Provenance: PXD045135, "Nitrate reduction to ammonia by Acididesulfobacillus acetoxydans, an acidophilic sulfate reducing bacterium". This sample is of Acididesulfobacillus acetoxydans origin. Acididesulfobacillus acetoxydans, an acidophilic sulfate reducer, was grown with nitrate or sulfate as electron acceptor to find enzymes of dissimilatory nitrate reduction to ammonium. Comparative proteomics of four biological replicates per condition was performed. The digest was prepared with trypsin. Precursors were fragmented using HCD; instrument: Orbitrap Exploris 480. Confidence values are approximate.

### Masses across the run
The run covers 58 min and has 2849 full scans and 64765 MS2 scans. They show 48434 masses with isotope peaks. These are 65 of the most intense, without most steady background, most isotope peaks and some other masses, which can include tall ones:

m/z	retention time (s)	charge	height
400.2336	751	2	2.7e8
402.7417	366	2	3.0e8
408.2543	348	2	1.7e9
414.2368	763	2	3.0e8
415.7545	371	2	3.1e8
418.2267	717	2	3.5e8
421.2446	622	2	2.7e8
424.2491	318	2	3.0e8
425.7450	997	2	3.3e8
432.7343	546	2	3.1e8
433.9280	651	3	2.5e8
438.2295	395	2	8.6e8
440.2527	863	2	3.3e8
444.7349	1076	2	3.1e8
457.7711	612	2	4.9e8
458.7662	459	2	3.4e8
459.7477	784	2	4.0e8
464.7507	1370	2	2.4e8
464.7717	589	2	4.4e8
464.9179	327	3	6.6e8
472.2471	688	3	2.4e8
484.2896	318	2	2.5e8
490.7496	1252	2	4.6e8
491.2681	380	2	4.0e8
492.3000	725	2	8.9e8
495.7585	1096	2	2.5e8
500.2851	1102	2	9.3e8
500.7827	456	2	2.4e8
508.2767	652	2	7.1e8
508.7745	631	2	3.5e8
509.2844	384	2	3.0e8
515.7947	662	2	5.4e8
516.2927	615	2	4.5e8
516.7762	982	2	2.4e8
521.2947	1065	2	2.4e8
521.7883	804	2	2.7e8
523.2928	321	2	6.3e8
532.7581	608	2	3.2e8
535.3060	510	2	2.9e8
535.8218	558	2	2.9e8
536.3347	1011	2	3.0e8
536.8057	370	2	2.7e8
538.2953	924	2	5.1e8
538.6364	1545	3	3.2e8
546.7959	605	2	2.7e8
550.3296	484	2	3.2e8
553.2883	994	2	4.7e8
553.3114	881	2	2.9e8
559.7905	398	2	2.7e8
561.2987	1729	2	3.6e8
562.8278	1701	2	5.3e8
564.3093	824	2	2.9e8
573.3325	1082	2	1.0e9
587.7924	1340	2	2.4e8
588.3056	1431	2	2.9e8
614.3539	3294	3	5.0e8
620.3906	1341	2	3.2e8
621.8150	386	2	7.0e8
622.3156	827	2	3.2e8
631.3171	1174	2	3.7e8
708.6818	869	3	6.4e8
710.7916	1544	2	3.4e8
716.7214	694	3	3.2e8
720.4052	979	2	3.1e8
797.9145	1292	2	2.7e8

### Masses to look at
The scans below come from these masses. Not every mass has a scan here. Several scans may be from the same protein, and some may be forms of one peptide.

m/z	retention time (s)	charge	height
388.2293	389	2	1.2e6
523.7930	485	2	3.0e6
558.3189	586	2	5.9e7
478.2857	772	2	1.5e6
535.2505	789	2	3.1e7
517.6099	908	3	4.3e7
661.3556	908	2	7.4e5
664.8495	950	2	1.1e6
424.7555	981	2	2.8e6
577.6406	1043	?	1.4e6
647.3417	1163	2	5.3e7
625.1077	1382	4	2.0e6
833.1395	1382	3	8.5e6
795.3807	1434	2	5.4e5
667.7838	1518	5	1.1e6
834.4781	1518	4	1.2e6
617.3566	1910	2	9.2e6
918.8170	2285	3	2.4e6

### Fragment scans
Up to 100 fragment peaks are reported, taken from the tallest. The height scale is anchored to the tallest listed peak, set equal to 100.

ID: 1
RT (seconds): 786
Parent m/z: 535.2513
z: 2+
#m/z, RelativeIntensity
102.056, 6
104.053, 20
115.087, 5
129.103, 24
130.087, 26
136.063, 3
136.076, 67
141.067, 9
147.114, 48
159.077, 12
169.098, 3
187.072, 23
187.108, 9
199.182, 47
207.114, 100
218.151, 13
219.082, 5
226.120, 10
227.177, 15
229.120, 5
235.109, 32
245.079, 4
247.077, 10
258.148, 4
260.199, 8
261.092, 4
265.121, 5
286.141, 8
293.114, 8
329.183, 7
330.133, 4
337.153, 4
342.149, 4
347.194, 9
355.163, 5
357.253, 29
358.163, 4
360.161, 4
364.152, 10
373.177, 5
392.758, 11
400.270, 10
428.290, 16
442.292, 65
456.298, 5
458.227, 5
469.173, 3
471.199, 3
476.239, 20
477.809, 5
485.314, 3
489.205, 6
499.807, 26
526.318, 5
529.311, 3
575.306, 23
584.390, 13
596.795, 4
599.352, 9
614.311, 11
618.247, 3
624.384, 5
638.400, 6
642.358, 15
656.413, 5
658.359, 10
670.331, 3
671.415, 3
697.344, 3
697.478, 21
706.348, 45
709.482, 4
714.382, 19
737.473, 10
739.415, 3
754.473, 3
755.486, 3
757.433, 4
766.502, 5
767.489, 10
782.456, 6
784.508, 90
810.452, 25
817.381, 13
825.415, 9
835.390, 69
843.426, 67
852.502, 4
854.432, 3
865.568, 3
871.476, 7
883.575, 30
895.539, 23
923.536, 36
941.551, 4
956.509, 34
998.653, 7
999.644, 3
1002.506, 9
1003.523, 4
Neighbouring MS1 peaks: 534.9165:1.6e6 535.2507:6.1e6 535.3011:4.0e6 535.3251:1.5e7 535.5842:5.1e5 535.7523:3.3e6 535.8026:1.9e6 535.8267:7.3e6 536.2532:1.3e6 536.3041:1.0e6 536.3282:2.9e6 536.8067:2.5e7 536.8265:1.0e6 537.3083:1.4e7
Assignments: 147.114 y1, 218.151 y2, 347.194 y3, 476.239 y4, 575.306 y5, 706.348 y6, 835.390 y7, 235.109 b2, 364.152 b3, 129.103 y1-H2O, 130.087 y1-NH3, 329.183 y3-H2O, 458.227 y4-H2O, 817.381 y7-H2O, 207.114 a2, 330.133 EEA internal, 342.149 EMV-H2O internal, 358.163 VEE internal, 360.161 EMV internal, 489.205 EMVE internal, 102.056 immonium E, 104.053 immonium M, 136.076 immonium Y
Peptide matches:
#1 AYEMVEEAK: near certain
Probably mixed in: ADVSLRPALK, charge 2, m/z 535.33; its peaks: 187.072 b2, 260.199 y2, 286.141 b3, 428.290 y4, 584.390 y5, 642.358 b6, 697.478 y6, 739.415 b7, 784.508 y7, 810.452 b8, 883.575 y8, 923.536 b9

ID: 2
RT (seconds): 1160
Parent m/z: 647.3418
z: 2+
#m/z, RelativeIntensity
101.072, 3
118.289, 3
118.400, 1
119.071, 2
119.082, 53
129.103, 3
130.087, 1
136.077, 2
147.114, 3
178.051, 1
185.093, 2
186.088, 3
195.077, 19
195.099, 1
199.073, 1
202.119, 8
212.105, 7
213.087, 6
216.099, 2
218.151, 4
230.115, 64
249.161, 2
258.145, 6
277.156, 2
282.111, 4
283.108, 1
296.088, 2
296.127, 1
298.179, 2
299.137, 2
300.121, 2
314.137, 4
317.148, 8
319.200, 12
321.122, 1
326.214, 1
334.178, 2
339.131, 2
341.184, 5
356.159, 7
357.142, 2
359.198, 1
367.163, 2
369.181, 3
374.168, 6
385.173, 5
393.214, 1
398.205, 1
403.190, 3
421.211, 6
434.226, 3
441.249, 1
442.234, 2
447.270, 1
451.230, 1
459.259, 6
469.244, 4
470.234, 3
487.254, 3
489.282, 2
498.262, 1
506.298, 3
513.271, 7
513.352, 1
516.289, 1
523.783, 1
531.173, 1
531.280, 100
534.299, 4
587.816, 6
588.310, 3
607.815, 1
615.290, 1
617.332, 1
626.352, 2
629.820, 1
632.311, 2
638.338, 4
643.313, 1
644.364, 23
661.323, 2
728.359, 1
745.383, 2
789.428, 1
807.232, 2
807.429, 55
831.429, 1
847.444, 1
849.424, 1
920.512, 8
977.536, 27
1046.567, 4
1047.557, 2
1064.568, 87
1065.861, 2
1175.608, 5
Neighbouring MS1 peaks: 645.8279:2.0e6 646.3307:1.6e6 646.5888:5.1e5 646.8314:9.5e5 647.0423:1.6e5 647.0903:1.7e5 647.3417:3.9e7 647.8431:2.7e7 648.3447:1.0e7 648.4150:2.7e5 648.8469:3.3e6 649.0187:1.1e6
Assignments: 147.114 y1, 218.151 y2, 319.200 y3, 434.226 y4, 531.280 y5, 644.364 y6, 807.429 y7, 920.512 y8, 977.536 y9, 1064.568 y10, 230.115 b2, 317.148 b3, 374.168 b4, 487.254 b5, 129.103 y1-H2O, 130.087 y1-NH3, 513.271 y5-H2O, 626.352 y6-H2O, 1046.567 y10-H2O, 523.783 y10-H2O^2+, 1175.608 y11-NH3, 587.816 y11-H2O^2+, 588.310 y11-NH3^2+, 212.105 b2-H2O, 213.087 b2-NH3, 299.137 b3-H2O, 300.121 b3-NH3, 356.159 b4-H2O, 357.142 b4-NH3, 469.244 b5-H2O, 632.311 b6-H2O, 202.119 a2, 459.259 a5, 638.338 p-H2O^2+, 216.099 QS internal, 249.161 IY-CO internal, 258.145 SGI internal, 277.156 IY internal, 296.127 PDT-H2O internal, 314.137 PDT internal, 334.178 GIY internal, 385.173 PDTA internal, 421.211 SGIY internal, 101.072 immonium Q, 136.077 immonium Y
Peptide matches:
#1 TQSGIYLPDTAK: near certain

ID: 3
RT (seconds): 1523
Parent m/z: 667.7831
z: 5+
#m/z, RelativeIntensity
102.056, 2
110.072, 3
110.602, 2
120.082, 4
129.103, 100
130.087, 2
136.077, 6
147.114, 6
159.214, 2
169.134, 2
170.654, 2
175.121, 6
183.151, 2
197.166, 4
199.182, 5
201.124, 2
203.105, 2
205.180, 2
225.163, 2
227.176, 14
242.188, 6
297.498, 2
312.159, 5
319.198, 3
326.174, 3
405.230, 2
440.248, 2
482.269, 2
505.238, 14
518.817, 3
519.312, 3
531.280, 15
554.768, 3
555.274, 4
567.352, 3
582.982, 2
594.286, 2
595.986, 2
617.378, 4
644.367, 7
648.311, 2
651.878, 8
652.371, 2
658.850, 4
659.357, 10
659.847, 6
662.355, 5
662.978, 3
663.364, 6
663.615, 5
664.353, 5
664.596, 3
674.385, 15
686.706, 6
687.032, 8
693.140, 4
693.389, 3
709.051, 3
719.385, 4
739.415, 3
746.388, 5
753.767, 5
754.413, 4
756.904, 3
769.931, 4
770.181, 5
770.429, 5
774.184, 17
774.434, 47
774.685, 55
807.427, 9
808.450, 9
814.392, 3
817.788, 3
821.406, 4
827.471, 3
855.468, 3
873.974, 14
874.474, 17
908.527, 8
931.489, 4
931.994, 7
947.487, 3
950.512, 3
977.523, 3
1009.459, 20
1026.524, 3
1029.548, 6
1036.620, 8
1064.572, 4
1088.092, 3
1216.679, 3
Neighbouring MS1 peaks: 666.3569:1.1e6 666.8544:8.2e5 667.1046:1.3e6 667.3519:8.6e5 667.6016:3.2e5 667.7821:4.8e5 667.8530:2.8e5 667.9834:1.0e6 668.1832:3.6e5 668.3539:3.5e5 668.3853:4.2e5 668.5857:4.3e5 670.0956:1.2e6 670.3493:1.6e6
Relative to scan 2, the neutral mass is about 2041.21 Da heavier. Shared peaks include that scan's y1, y3, y5, y6, y7, y9 and y10.
Assignments: 147.114 y1, 319.198 y3, 531.280 y5, 644.367 y6, 807.427 y7, 977.523 y9, 1064.572 y10, 873.974 y16^2+, 582.982 y16^3+, 931.489 y17^2+, 1029.548 y19^2+, 686.706 y19^3+, 242.188 b2, 567.352 b5, 129.103 y1-H2O, 130.087 y1-NH3, 201.124 y2-NH3, 225.163 b2-NH3, 102.056 immonium E, 136.077 immonium Y, 874.474 y16^2+ iso1, 931.994 y17^2+ iso1
Peptide matches:
#1 IKPLDDRVLVKPVDPVEKTQSGIYLPDTAK: very likely

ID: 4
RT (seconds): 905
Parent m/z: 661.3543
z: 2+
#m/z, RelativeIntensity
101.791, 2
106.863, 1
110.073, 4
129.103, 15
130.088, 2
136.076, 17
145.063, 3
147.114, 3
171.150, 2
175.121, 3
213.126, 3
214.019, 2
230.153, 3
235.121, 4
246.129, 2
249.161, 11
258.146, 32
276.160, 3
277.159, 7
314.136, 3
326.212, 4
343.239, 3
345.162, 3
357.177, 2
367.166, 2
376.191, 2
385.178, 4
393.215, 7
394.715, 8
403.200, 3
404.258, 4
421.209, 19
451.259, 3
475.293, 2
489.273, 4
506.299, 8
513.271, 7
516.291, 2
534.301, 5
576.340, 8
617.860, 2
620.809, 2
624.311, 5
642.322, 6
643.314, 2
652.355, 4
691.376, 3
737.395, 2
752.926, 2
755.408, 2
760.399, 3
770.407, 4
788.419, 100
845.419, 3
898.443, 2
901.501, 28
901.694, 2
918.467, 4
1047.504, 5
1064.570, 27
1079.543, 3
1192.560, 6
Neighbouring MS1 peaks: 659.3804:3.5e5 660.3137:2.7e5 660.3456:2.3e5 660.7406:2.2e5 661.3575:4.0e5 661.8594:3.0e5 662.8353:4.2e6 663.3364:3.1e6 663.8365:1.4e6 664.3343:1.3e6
Assignments: 147.114 y1, 276.160 y2, 404.258 y3, 475.293 y4, 576.340 y5, 691.376 y6, 788.419 y7, 394.715 y7^2+, 901.501 y8, 451.259 y8^2+, 1064.570 y9, 145.063 b2, 258.146 b3, 421.209 b4, 534.301 b5, 918.467 b9, 129.103 y1-H2O, 130.088 y1-NH3, 770.407 y7-H2O, 403.200 b4-H2O, 516.291 b5-H2O, 230.153 a3, 393.215 a4, 506.299 a5, 652.355 p-H2O^2+, 249.161 IY-CO internal, 277.159 IY internal, 314.136 PDT internal, 385.178 PDTA internal, 513.271 PDTAK internal, 136.076 immonium Y
Peptide matches:
#1 SGIYLPDTAKEK: near certain

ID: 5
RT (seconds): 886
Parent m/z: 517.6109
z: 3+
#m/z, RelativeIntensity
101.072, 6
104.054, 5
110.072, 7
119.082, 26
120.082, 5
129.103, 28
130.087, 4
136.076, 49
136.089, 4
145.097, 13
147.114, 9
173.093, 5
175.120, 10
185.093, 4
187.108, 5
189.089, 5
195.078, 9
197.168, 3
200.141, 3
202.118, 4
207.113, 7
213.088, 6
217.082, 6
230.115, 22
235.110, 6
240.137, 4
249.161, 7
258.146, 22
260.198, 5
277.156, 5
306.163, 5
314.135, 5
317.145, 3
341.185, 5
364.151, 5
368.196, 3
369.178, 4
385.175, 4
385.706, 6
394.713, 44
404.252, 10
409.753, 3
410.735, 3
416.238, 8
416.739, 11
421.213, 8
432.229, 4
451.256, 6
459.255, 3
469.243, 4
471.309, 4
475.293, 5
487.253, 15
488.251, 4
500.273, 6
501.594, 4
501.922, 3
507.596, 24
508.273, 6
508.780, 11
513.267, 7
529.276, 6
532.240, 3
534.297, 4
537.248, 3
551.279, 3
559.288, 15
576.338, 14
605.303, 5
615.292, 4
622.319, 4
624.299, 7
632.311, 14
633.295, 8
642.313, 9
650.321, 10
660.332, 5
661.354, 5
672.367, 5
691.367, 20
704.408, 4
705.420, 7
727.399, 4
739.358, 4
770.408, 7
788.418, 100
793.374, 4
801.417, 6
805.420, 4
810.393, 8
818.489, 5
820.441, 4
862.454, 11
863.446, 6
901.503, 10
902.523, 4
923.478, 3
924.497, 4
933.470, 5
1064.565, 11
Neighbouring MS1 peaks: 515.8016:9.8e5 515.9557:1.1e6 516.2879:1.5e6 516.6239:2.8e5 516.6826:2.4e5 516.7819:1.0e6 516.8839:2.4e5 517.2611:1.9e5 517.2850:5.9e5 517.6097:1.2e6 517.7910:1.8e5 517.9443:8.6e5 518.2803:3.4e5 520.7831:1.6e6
Against scan 4, this peptide measures about 229.12 Da heavier. The two peak together, so the shorter may have broken off the longer in the ion source. Recurring here: scan 4's y4, y5, y6, y7, y7^2+, y8, y8^2+ and y9. Shifted by that mass: that scan's b3 to 487.253 (b5 here), b4 to 650.321 (b6 here).
Assignments: 147.114 y1, 404.252 y3, 475.293 y4, 576.338 y5, 691.367 y6, 788.418 y7, 394.713 y7^2+, 901.503 y8, 451.256 y8^2+, 1064.565 y9, 661.354 y12^2+, 230.115 b2, 317.145 b3, 487.253 b5, 650.321 b6, 129.103 y1-H2O, 130.087 y1-NH3, 258.146 y2-H2O, 770.408 y7-H2O, 385.706 y7-H2O^2+, 213.088 b2-NH3, 469.243 b5-H2O, 632.311 b6-H2O, 633.295 b6-NH3, 202.118 a2, 459.255 a5, 622.319 a6, 145.097 TA-CO internal, 173.093 TA internal, 189.089 DT-CO internal, 200.141 AK internal, 217.082 DT internal, 249.161 IY-CO internal, 277.156 IY internal, 314.135 PDT internal, 385.175 PDTA internal, 421.213 SGIY internal, 513.267 PDTAK internal, 642.313 PDTAKE internal, 101.072 immonium Q, 136.076 immonium Y
Peptide matches:
#1 TQSGIYLPDTAKEK: near certain
Probably mixed in: AYEIPEASR, charge 2, m/z 518.26; its peaks: 175.120 y1, 235.110 b2, 364.151 b3, 559.288 y5, 672.367 y6, 801.417 y7

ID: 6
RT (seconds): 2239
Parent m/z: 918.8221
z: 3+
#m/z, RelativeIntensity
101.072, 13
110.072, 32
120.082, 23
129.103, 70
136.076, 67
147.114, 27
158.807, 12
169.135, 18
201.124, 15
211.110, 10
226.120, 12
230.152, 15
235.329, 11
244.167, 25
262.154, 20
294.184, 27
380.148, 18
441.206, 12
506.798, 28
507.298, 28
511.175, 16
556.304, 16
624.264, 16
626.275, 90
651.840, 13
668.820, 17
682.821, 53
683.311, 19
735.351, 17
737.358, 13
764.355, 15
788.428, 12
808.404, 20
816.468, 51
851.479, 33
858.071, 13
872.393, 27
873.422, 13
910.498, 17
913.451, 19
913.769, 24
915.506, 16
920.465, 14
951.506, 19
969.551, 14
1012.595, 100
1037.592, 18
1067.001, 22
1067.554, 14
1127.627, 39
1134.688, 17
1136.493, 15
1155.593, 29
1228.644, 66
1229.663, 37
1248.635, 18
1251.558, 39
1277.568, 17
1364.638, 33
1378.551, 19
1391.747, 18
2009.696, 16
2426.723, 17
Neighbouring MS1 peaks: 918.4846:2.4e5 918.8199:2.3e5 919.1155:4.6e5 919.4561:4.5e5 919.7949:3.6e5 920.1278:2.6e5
Assignments: -
Peptide matches: no reliable match

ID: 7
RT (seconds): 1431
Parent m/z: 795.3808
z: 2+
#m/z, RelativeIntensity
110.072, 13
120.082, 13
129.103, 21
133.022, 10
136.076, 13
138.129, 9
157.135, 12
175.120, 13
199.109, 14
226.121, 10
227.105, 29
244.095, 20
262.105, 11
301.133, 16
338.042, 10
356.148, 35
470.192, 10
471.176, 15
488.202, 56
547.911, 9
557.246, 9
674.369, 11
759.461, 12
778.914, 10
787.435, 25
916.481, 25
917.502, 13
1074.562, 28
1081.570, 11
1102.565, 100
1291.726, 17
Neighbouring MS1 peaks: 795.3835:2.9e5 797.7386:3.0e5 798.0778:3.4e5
Assignments: 262.105 y2, 488.202 y4, 674.369 b6, 787.435 b7, 916.481 b8, 1102.565 b10, 244.095 y2-H2O, 470.192 y4-H2O, 471.176 y4-NH3, 759.461 a7, 1074.562 a10, 199.109 EP-CO internal, 227.105 EP internal, 356.148 EPE internal, 120.082 immonium F
Peptide matches:
#1 RFAEGLIEGEPEEN: very likely

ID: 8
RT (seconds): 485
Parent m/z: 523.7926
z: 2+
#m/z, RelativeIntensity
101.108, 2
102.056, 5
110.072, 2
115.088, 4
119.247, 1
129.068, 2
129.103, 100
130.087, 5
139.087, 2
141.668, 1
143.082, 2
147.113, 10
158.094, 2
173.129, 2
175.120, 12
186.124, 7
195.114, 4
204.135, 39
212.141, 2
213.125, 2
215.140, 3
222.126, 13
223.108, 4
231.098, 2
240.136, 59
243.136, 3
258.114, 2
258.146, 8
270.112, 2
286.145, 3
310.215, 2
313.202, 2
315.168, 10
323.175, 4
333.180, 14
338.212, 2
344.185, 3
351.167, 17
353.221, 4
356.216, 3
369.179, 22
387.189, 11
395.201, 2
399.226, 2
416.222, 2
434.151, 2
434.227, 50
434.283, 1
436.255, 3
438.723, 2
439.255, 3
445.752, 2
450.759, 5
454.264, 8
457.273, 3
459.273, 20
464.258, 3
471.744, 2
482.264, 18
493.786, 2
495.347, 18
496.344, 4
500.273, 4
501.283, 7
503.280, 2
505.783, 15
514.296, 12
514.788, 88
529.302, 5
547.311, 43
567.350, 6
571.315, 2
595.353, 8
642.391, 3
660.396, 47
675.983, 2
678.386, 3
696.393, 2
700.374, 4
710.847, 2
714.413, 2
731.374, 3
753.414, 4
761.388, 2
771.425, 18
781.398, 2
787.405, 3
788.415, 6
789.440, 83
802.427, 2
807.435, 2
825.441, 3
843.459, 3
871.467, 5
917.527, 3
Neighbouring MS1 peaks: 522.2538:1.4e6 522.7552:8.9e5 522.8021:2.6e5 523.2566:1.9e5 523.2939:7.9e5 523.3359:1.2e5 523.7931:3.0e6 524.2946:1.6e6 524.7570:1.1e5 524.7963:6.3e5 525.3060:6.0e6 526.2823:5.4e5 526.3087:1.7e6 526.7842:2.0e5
Assignments: 147.113 y1, 204.135 y2, 333.180 y3, 434.227 y4, 547.311 y5, 660.396 y6, 789.440 y7, 917.527 y8, 459.273 y8^2+, 258.146 b2, 387.189 b3, 500.273 b4, 714.413 b6, 129.103 y1-H2O, 130.087 y1-NH3, 186.124 y2-H2O, 315.168 y3-H2O, 529.302 y5-H2O, 642.391 y6-H2O, 771.425 y7-H2O, 450.759 y8-NH3^2+, 240.136 b2-H2O, 369.179 b3-H2O, 482.264 b4-H2O, 595.353 b5-H2O, 696.393 b6-H2O, 825.441 b7-H2O, 102.056 a1, 514.788 p-H2O^2+, 215.140 LT internal, 231.098 TE internal, 243.136 EL internal, 344.185 LTE internal, 101.108 immonium K
Peptide matches:
#1 EKELLTEGK: near certain

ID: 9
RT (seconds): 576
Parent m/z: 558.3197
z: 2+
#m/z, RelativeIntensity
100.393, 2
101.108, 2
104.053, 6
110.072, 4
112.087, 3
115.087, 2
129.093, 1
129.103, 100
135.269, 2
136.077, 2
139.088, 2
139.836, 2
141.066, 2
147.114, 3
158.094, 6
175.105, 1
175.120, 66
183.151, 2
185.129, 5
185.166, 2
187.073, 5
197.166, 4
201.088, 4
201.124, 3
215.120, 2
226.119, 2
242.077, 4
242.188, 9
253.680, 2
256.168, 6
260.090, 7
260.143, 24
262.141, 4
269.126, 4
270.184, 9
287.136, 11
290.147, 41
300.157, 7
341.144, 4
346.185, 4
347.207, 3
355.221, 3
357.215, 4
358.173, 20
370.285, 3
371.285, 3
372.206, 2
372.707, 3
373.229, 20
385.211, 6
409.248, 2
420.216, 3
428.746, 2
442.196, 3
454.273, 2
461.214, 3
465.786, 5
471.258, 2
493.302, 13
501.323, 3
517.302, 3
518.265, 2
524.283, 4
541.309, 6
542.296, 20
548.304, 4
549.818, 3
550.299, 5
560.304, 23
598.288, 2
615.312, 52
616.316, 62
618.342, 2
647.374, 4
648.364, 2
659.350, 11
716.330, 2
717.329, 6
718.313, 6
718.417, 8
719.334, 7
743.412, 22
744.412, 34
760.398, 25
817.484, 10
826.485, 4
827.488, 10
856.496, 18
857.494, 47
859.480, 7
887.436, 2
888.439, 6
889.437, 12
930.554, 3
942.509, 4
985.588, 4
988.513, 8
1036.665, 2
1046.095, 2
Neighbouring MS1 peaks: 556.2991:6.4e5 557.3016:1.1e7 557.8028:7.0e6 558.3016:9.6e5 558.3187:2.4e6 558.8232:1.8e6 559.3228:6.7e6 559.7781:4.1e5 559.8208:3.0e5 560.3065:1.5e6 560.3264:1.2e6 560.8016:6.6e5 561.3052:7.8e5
Assignments: 175.120 y1, 290.147 y2, 518.265 y4, 615.312 y5, 743.412 y6, 372.206 y6^2+, 856.496 y7, 428.746 y7^2+, 260.143 b2, 373.229 b3, 501.323 b4, 826.485 b7, 471.258 b8^2+, 158.094 y1-NH3, 598.288 y5-NH3, 355.221 b3-H2O, 370.285 KIK internal, 101.108 immonium K, 104.053 immonium M, 112.087 immonium R-NH3
Peptide matches:
#1 MKIKPLDDR: near certain

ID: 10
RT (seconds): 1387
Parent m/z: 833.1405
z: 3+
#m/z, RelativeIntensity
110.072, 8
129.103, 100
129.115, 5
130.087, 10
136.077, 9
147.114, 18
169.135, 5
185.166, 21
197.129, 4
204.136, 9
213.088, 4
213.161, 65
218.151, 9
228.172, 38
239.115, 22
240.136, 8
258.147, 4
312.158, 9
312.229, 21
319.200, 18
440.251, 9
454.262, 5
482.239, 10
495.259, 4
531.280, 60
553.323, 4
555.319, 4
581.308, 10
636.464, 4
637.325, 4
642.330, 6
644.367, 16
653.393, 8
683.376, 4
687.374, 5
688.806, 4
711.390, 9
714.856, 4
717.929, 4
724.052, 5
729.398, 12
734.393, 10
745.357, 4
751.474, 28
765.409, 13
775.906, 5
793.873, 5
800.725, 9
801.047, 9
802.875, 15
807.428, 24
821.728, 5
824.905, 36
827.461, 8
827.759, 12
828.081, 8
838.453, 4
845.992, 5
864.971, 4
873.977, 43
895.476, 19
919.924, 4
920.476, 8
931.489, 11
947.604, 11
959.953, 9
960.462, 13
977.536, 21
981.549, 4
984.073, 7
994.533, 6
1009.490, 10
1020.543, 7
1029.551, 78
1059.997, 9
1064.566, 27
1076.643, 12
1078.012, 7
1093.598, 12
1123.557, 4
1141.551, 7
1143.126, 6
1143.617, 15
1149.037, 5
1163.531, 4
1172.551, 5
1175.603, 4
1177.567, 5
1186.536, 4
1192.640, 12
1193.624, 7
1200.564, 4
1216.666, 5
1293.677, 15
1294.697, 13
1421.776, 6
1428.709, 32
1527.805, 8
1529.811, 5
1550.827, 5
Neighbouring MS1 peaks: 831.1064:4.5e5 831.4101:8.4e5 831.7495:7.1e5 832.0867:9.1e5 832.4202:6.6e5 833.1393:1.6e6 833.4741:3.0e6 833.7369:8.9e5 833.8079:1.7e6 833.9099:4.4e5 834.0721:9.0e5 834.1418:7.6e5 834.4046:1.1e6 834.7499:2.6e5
Relative to scan 3, this peptide measures about 837.48 Da lighter. The peaks in common include that scan's y5, y6, y7, y9, y10, y16^2+, y17^2+ and y19^2+.
Assignments: 147.114 y1, 218.151 y2, 319.200 y3, 531.280 y5, 644.367 y6, 807.428 y7, 977.536 y9, 1064.566 y10, 1192.640 y11, 1293.677 y12, 1421.776 y13, 711.390 y13^2+, 1550.827 y14, 775.906 y14^2+, 873.977 y16^2+, 931.489 y17^2+, 1029.551 y19^2+, 1093.598 y20^2+, 729.398 y20^3+, 1143.126 y21^2+, 213.161 b2, 312.229 b3, 751.474 b7, 947.604 b9, 1076.643 b10, 653.393 b12^2+, 845.992 b16^2+, 984.073 b18^2+, 129.103 y1-H2O, 130.087 y1-NH3, 1175.603 y11-NH3, 864.971 y16-H2O^2+, 1020.543 y19-H2O^2+, 185.166 a2, 827.461 p-NH3^3+, 169.135 PV-CO internal, 197.129 PV internal, 213.088 DP internal, 228.172 VK internal, 240.136 EK-H2O internal, 258.147 EK internal, 312.158 PVD internal, 440.251 KPVD internal, 555.319 PVEKT internal, 637.325 PVDPVE internal, 683.376 PVEKTQ internal, 136.077 immonium Y
Peptide matches:
#1 VLVKPVDPVEKTQSGIYLPDTAK: near certain

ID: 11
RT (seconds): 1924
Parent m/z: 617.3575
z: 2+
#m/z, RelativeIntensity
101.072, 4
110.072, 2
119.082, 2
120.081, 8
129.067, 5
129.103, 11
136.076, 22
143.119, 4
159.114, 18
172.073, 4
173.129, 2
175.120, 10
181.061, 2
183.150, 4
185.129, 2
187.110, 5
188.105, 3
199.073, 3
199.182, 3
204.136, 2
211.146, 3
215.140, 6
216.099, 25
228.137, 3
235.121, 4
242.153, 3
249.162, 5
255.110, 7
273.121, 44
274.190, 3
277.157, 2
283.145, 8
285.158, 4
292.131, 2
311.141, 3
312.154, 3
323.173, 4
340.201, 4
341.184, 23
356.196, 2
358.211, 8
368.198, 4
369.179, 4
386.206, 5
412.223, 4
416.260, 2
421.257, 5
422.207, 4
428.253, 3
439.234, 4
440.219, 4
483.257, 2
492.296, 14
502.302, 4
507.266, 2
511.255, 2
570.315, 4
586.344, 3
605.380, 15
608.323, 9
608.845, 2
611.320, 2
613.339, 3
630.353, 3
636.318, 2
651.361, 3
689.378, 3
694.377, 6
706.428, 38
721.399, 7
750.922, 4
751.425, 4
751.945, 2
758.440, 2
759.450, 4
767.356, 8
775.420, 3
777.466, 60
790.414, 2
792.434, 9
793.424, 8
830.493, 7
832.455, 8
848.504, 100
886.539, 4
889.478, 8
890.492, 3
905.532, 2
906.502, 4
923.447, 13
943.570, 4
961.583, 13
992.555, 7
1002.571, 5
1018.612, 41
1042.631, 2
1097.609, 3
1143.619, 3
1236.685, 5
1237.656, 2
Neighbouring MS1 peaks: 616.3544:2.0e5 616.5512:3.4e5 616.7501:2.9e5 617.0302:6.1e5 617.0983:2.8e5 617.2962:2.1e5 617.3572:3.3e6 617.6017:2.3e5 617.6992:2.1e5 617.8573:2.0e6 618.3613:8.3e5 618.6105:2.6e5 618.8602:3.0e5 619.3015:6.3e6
Assignments: 175.120 y1, 274.190 y2, 421.257 y3, 492.296 y4, 605.380 y5, 706.428 y6, 777.466 y7, 848.504 y8, 961.583 y9, 1018.612 y10, 216.099 b2, 273.121 b3, 386.206 b4, 759.450 y7-H2O, 830.493 y8-H2O, 943.570 y9-H2O, 199.073 b2-NH3, 255.110 b3-H2O, 368.198 b4-H2O, 369.179 b4-NH3, 439.234 b5-H2O, 440.219 b5-NH3, 511.255 b6-NH3, 611.320 b7-H2O, 188.105 a2, 358.211 a4, 608.845 p-NH3^2+, 172.073 NG internal, 185.129 LA internal, 215.140 TL internal, 242.153 GLA internal, 285.158 NGL internal, 356.196 NGLA internal, 120.081 immonium F
Peptide matches:
#1 TNGLAATLAFVR: near certain

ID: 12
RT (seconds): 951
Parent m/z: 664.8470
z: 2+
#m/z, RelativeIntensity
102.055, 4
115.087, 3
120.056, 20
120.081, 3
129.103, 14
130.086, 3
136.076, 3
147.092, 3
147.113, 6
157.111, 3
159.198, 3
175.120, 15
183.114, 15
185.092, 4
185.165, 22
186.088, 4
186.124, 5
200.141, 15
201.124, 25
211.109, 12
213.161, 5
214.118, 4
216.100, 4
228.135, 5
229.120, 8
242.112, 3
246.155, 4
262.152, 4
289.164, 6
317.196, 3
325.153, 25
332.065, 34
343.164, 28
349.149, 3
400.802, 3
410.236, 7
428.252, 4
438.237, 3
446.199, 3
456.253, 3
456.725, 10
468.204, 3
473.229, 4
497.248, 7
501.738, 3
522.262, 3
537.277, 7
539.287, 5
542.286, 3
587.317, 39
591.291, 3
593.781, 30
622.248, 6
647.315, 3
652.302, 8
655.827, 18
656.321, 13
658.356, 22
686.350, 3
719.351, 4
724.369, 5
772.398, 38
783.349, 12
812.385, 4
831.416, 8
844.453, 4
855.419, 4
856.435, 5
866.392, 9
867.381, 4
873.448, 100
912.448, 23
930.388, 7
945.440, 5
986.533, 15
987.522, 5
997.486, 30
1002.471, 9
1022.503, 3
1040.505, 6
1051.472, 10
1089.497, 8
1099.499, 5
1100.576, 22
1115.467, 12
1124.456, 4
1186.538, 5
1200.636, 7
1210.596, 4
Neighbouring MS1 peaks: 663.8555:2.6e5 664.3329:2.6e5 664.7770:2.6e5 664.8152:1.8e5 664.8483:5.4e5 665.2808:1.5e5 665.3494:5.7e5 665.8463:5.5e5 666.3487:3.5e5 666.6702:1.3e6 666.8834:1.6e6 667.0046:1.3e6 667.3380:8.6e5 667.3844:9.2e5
Assignments: 175.120 y1, 262.152 y2, 587.317 y5, 658.356 y6, 772.398 y7, 873.448 y8, 986.533 y9, 1100.576 y10, 229.120 b2, 343.164 b3, 456.253 b4, 157.111 y1-H2O, 211.109 b2-H2O, 325.153 b3-H2O, 438.237 b4-H2O, 539.287 b5-H2O, 724.369 b7-H2O, 102.055 a1, 201.124 a2, 428.252 a4, 186.088 NA internal, 186.124 VN-CO internal, 200.141 NI-CO internal, 214.118 VN internal, 216.100 TN internal, 228.135 NI internal
Peptide matches:
#1 EVNITNAPEVSR: near certain
Probably mixed in: VIGQM[Oxidation]MDGYAAR, charge 2, m/z 664.31; its peaks: 213.161 b2, 246.155 y2, 317.196 y3, 783.349 y7, 930.388 y8, 1115.467 y10

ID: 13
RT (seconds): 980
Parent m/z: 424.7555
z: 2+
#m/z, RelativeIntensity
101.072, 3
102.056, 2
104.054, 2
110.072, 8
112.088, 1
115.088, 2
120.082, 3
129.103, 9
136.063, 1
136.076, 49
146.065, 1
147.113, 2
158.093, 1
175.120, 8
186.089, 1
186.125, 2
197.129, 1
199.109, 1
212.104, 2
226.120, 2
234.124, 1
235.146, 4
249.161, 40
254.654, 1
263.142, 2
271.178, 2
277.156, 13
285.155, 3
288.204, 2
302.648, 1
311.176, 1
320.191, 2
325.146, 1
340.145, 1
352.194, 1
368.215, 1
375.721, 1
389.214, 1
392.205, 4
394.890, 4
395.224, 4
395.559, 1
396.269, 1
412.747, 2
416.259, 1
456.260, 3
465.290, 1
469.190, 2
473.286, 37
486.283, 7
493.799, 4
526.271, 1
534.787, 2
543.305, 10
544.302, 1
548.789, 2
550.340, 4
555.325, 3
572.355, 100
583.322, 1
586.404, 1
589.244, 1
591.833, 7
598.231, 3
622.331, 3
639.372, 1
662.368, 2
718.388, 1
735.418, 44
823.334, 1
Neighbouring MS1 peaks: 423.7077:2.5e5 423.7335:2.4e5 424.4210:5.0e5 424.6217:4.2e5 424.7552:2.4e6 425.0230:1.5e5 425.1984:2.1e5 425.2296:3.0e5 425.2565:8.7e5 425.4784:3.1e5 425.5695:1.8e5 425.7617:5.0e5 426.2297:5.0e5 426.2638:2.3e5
Assignments: 175.120 y1, 288.204 y2, 473.286 y4, 572.355 y5, 735.418 y6, 368.215 y6^2+, 277.156 b2, 158.093 y1-NH3, 271.178 y2-NH3, 456.260 y4-NH3, 555.325 y5-NH3, 718.388 y6-NH3, 249.161 a2, 186.089 GQ internal, 235.146 YV-CO internal, 263.142 YV internal, 285.155 VGQ internal, 101.072 immonium Q, 112.088 immonium R-NH3, 136.076 immonium Y
Peptide matches:
#1 IYVGQLR: near certain
Probably mixed in: AMHEEPQIPNFGKPGRGPR, charge 5, m/z 424.42; its peaks: 340.145 b3, 469.190 b4, 598.231 b5, 639.372 y6

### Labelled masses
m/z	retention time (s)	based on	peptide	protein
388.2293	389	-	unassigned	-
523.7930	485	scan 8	EKELLTEGK	CRISPR type III-B/RAMP module-associated protein Cmr5 (A0A8S0WHN3)
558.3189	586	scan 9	MKIKPLDDR	groES
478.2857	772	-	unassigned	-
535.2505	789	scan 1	AYEMVEEAK	CRISPR type III-B/RAMP module-associated protein Cmr5 (A0A8S0WHN3)
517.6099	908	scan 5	TQSGIYLPDTAKEK	groES
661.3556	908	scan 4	SGIYLPDTAKEK	groES
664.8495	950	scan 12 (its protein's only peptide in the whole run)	EVNITNAPEVSR	dTDP-4-dehydrorhamnose reductase (A0A8S0X3H7) (rests on one peptide)
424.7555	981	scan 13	IYVGQLR	Stage 0 sporulation protein A homolog (A0A8S0XAV0)
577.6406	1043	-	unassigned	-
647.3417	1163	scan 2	TQSGIYLPDTAK	groES
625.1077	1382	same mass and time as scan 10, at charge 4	VLVKPVDPVEKTQSGIYLPDTAK	groES
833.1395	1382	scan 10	VLVKPVDPVEKTQSGIYLPDTAK	groES
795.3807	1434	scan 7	RFAEGLIEGEPEEN	CRISPR type III-B/RAMP module-associated protein Cmr5 (A0A8S0WHN3)
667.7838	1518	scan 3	IKPLDDRVLVKPVDPVEKTQSGIYLPDTAK	groES
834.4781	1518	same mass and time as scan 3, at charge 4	IKPLDDRVLVKPVDPVEKTQSGIYLPDTAK	groES
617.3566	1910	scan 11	TNGLAATLAFVR	CRISPR type III-B/RAMP module-associated protein Cmr5 (A0A8S0WHN3)
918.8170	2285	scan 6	unassigned	-

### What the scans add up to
- Scans 1, 7, 8 and 11: 4 peptides of CRISPR type III-B/RAMP module-associated protein Cmr5 (DEACI_0429, A0A8S0WHN3). These scans cover residues 20-28, 51-62, 91-99 and 129-142 of its 142 residues.
- Scans 2, 3, 4, 5, 9 and 10: 6 peptides of Co-chaperonin GroES (groES, A0A8S0X5N0). These scans cover residues 1-34 of its 90 residues.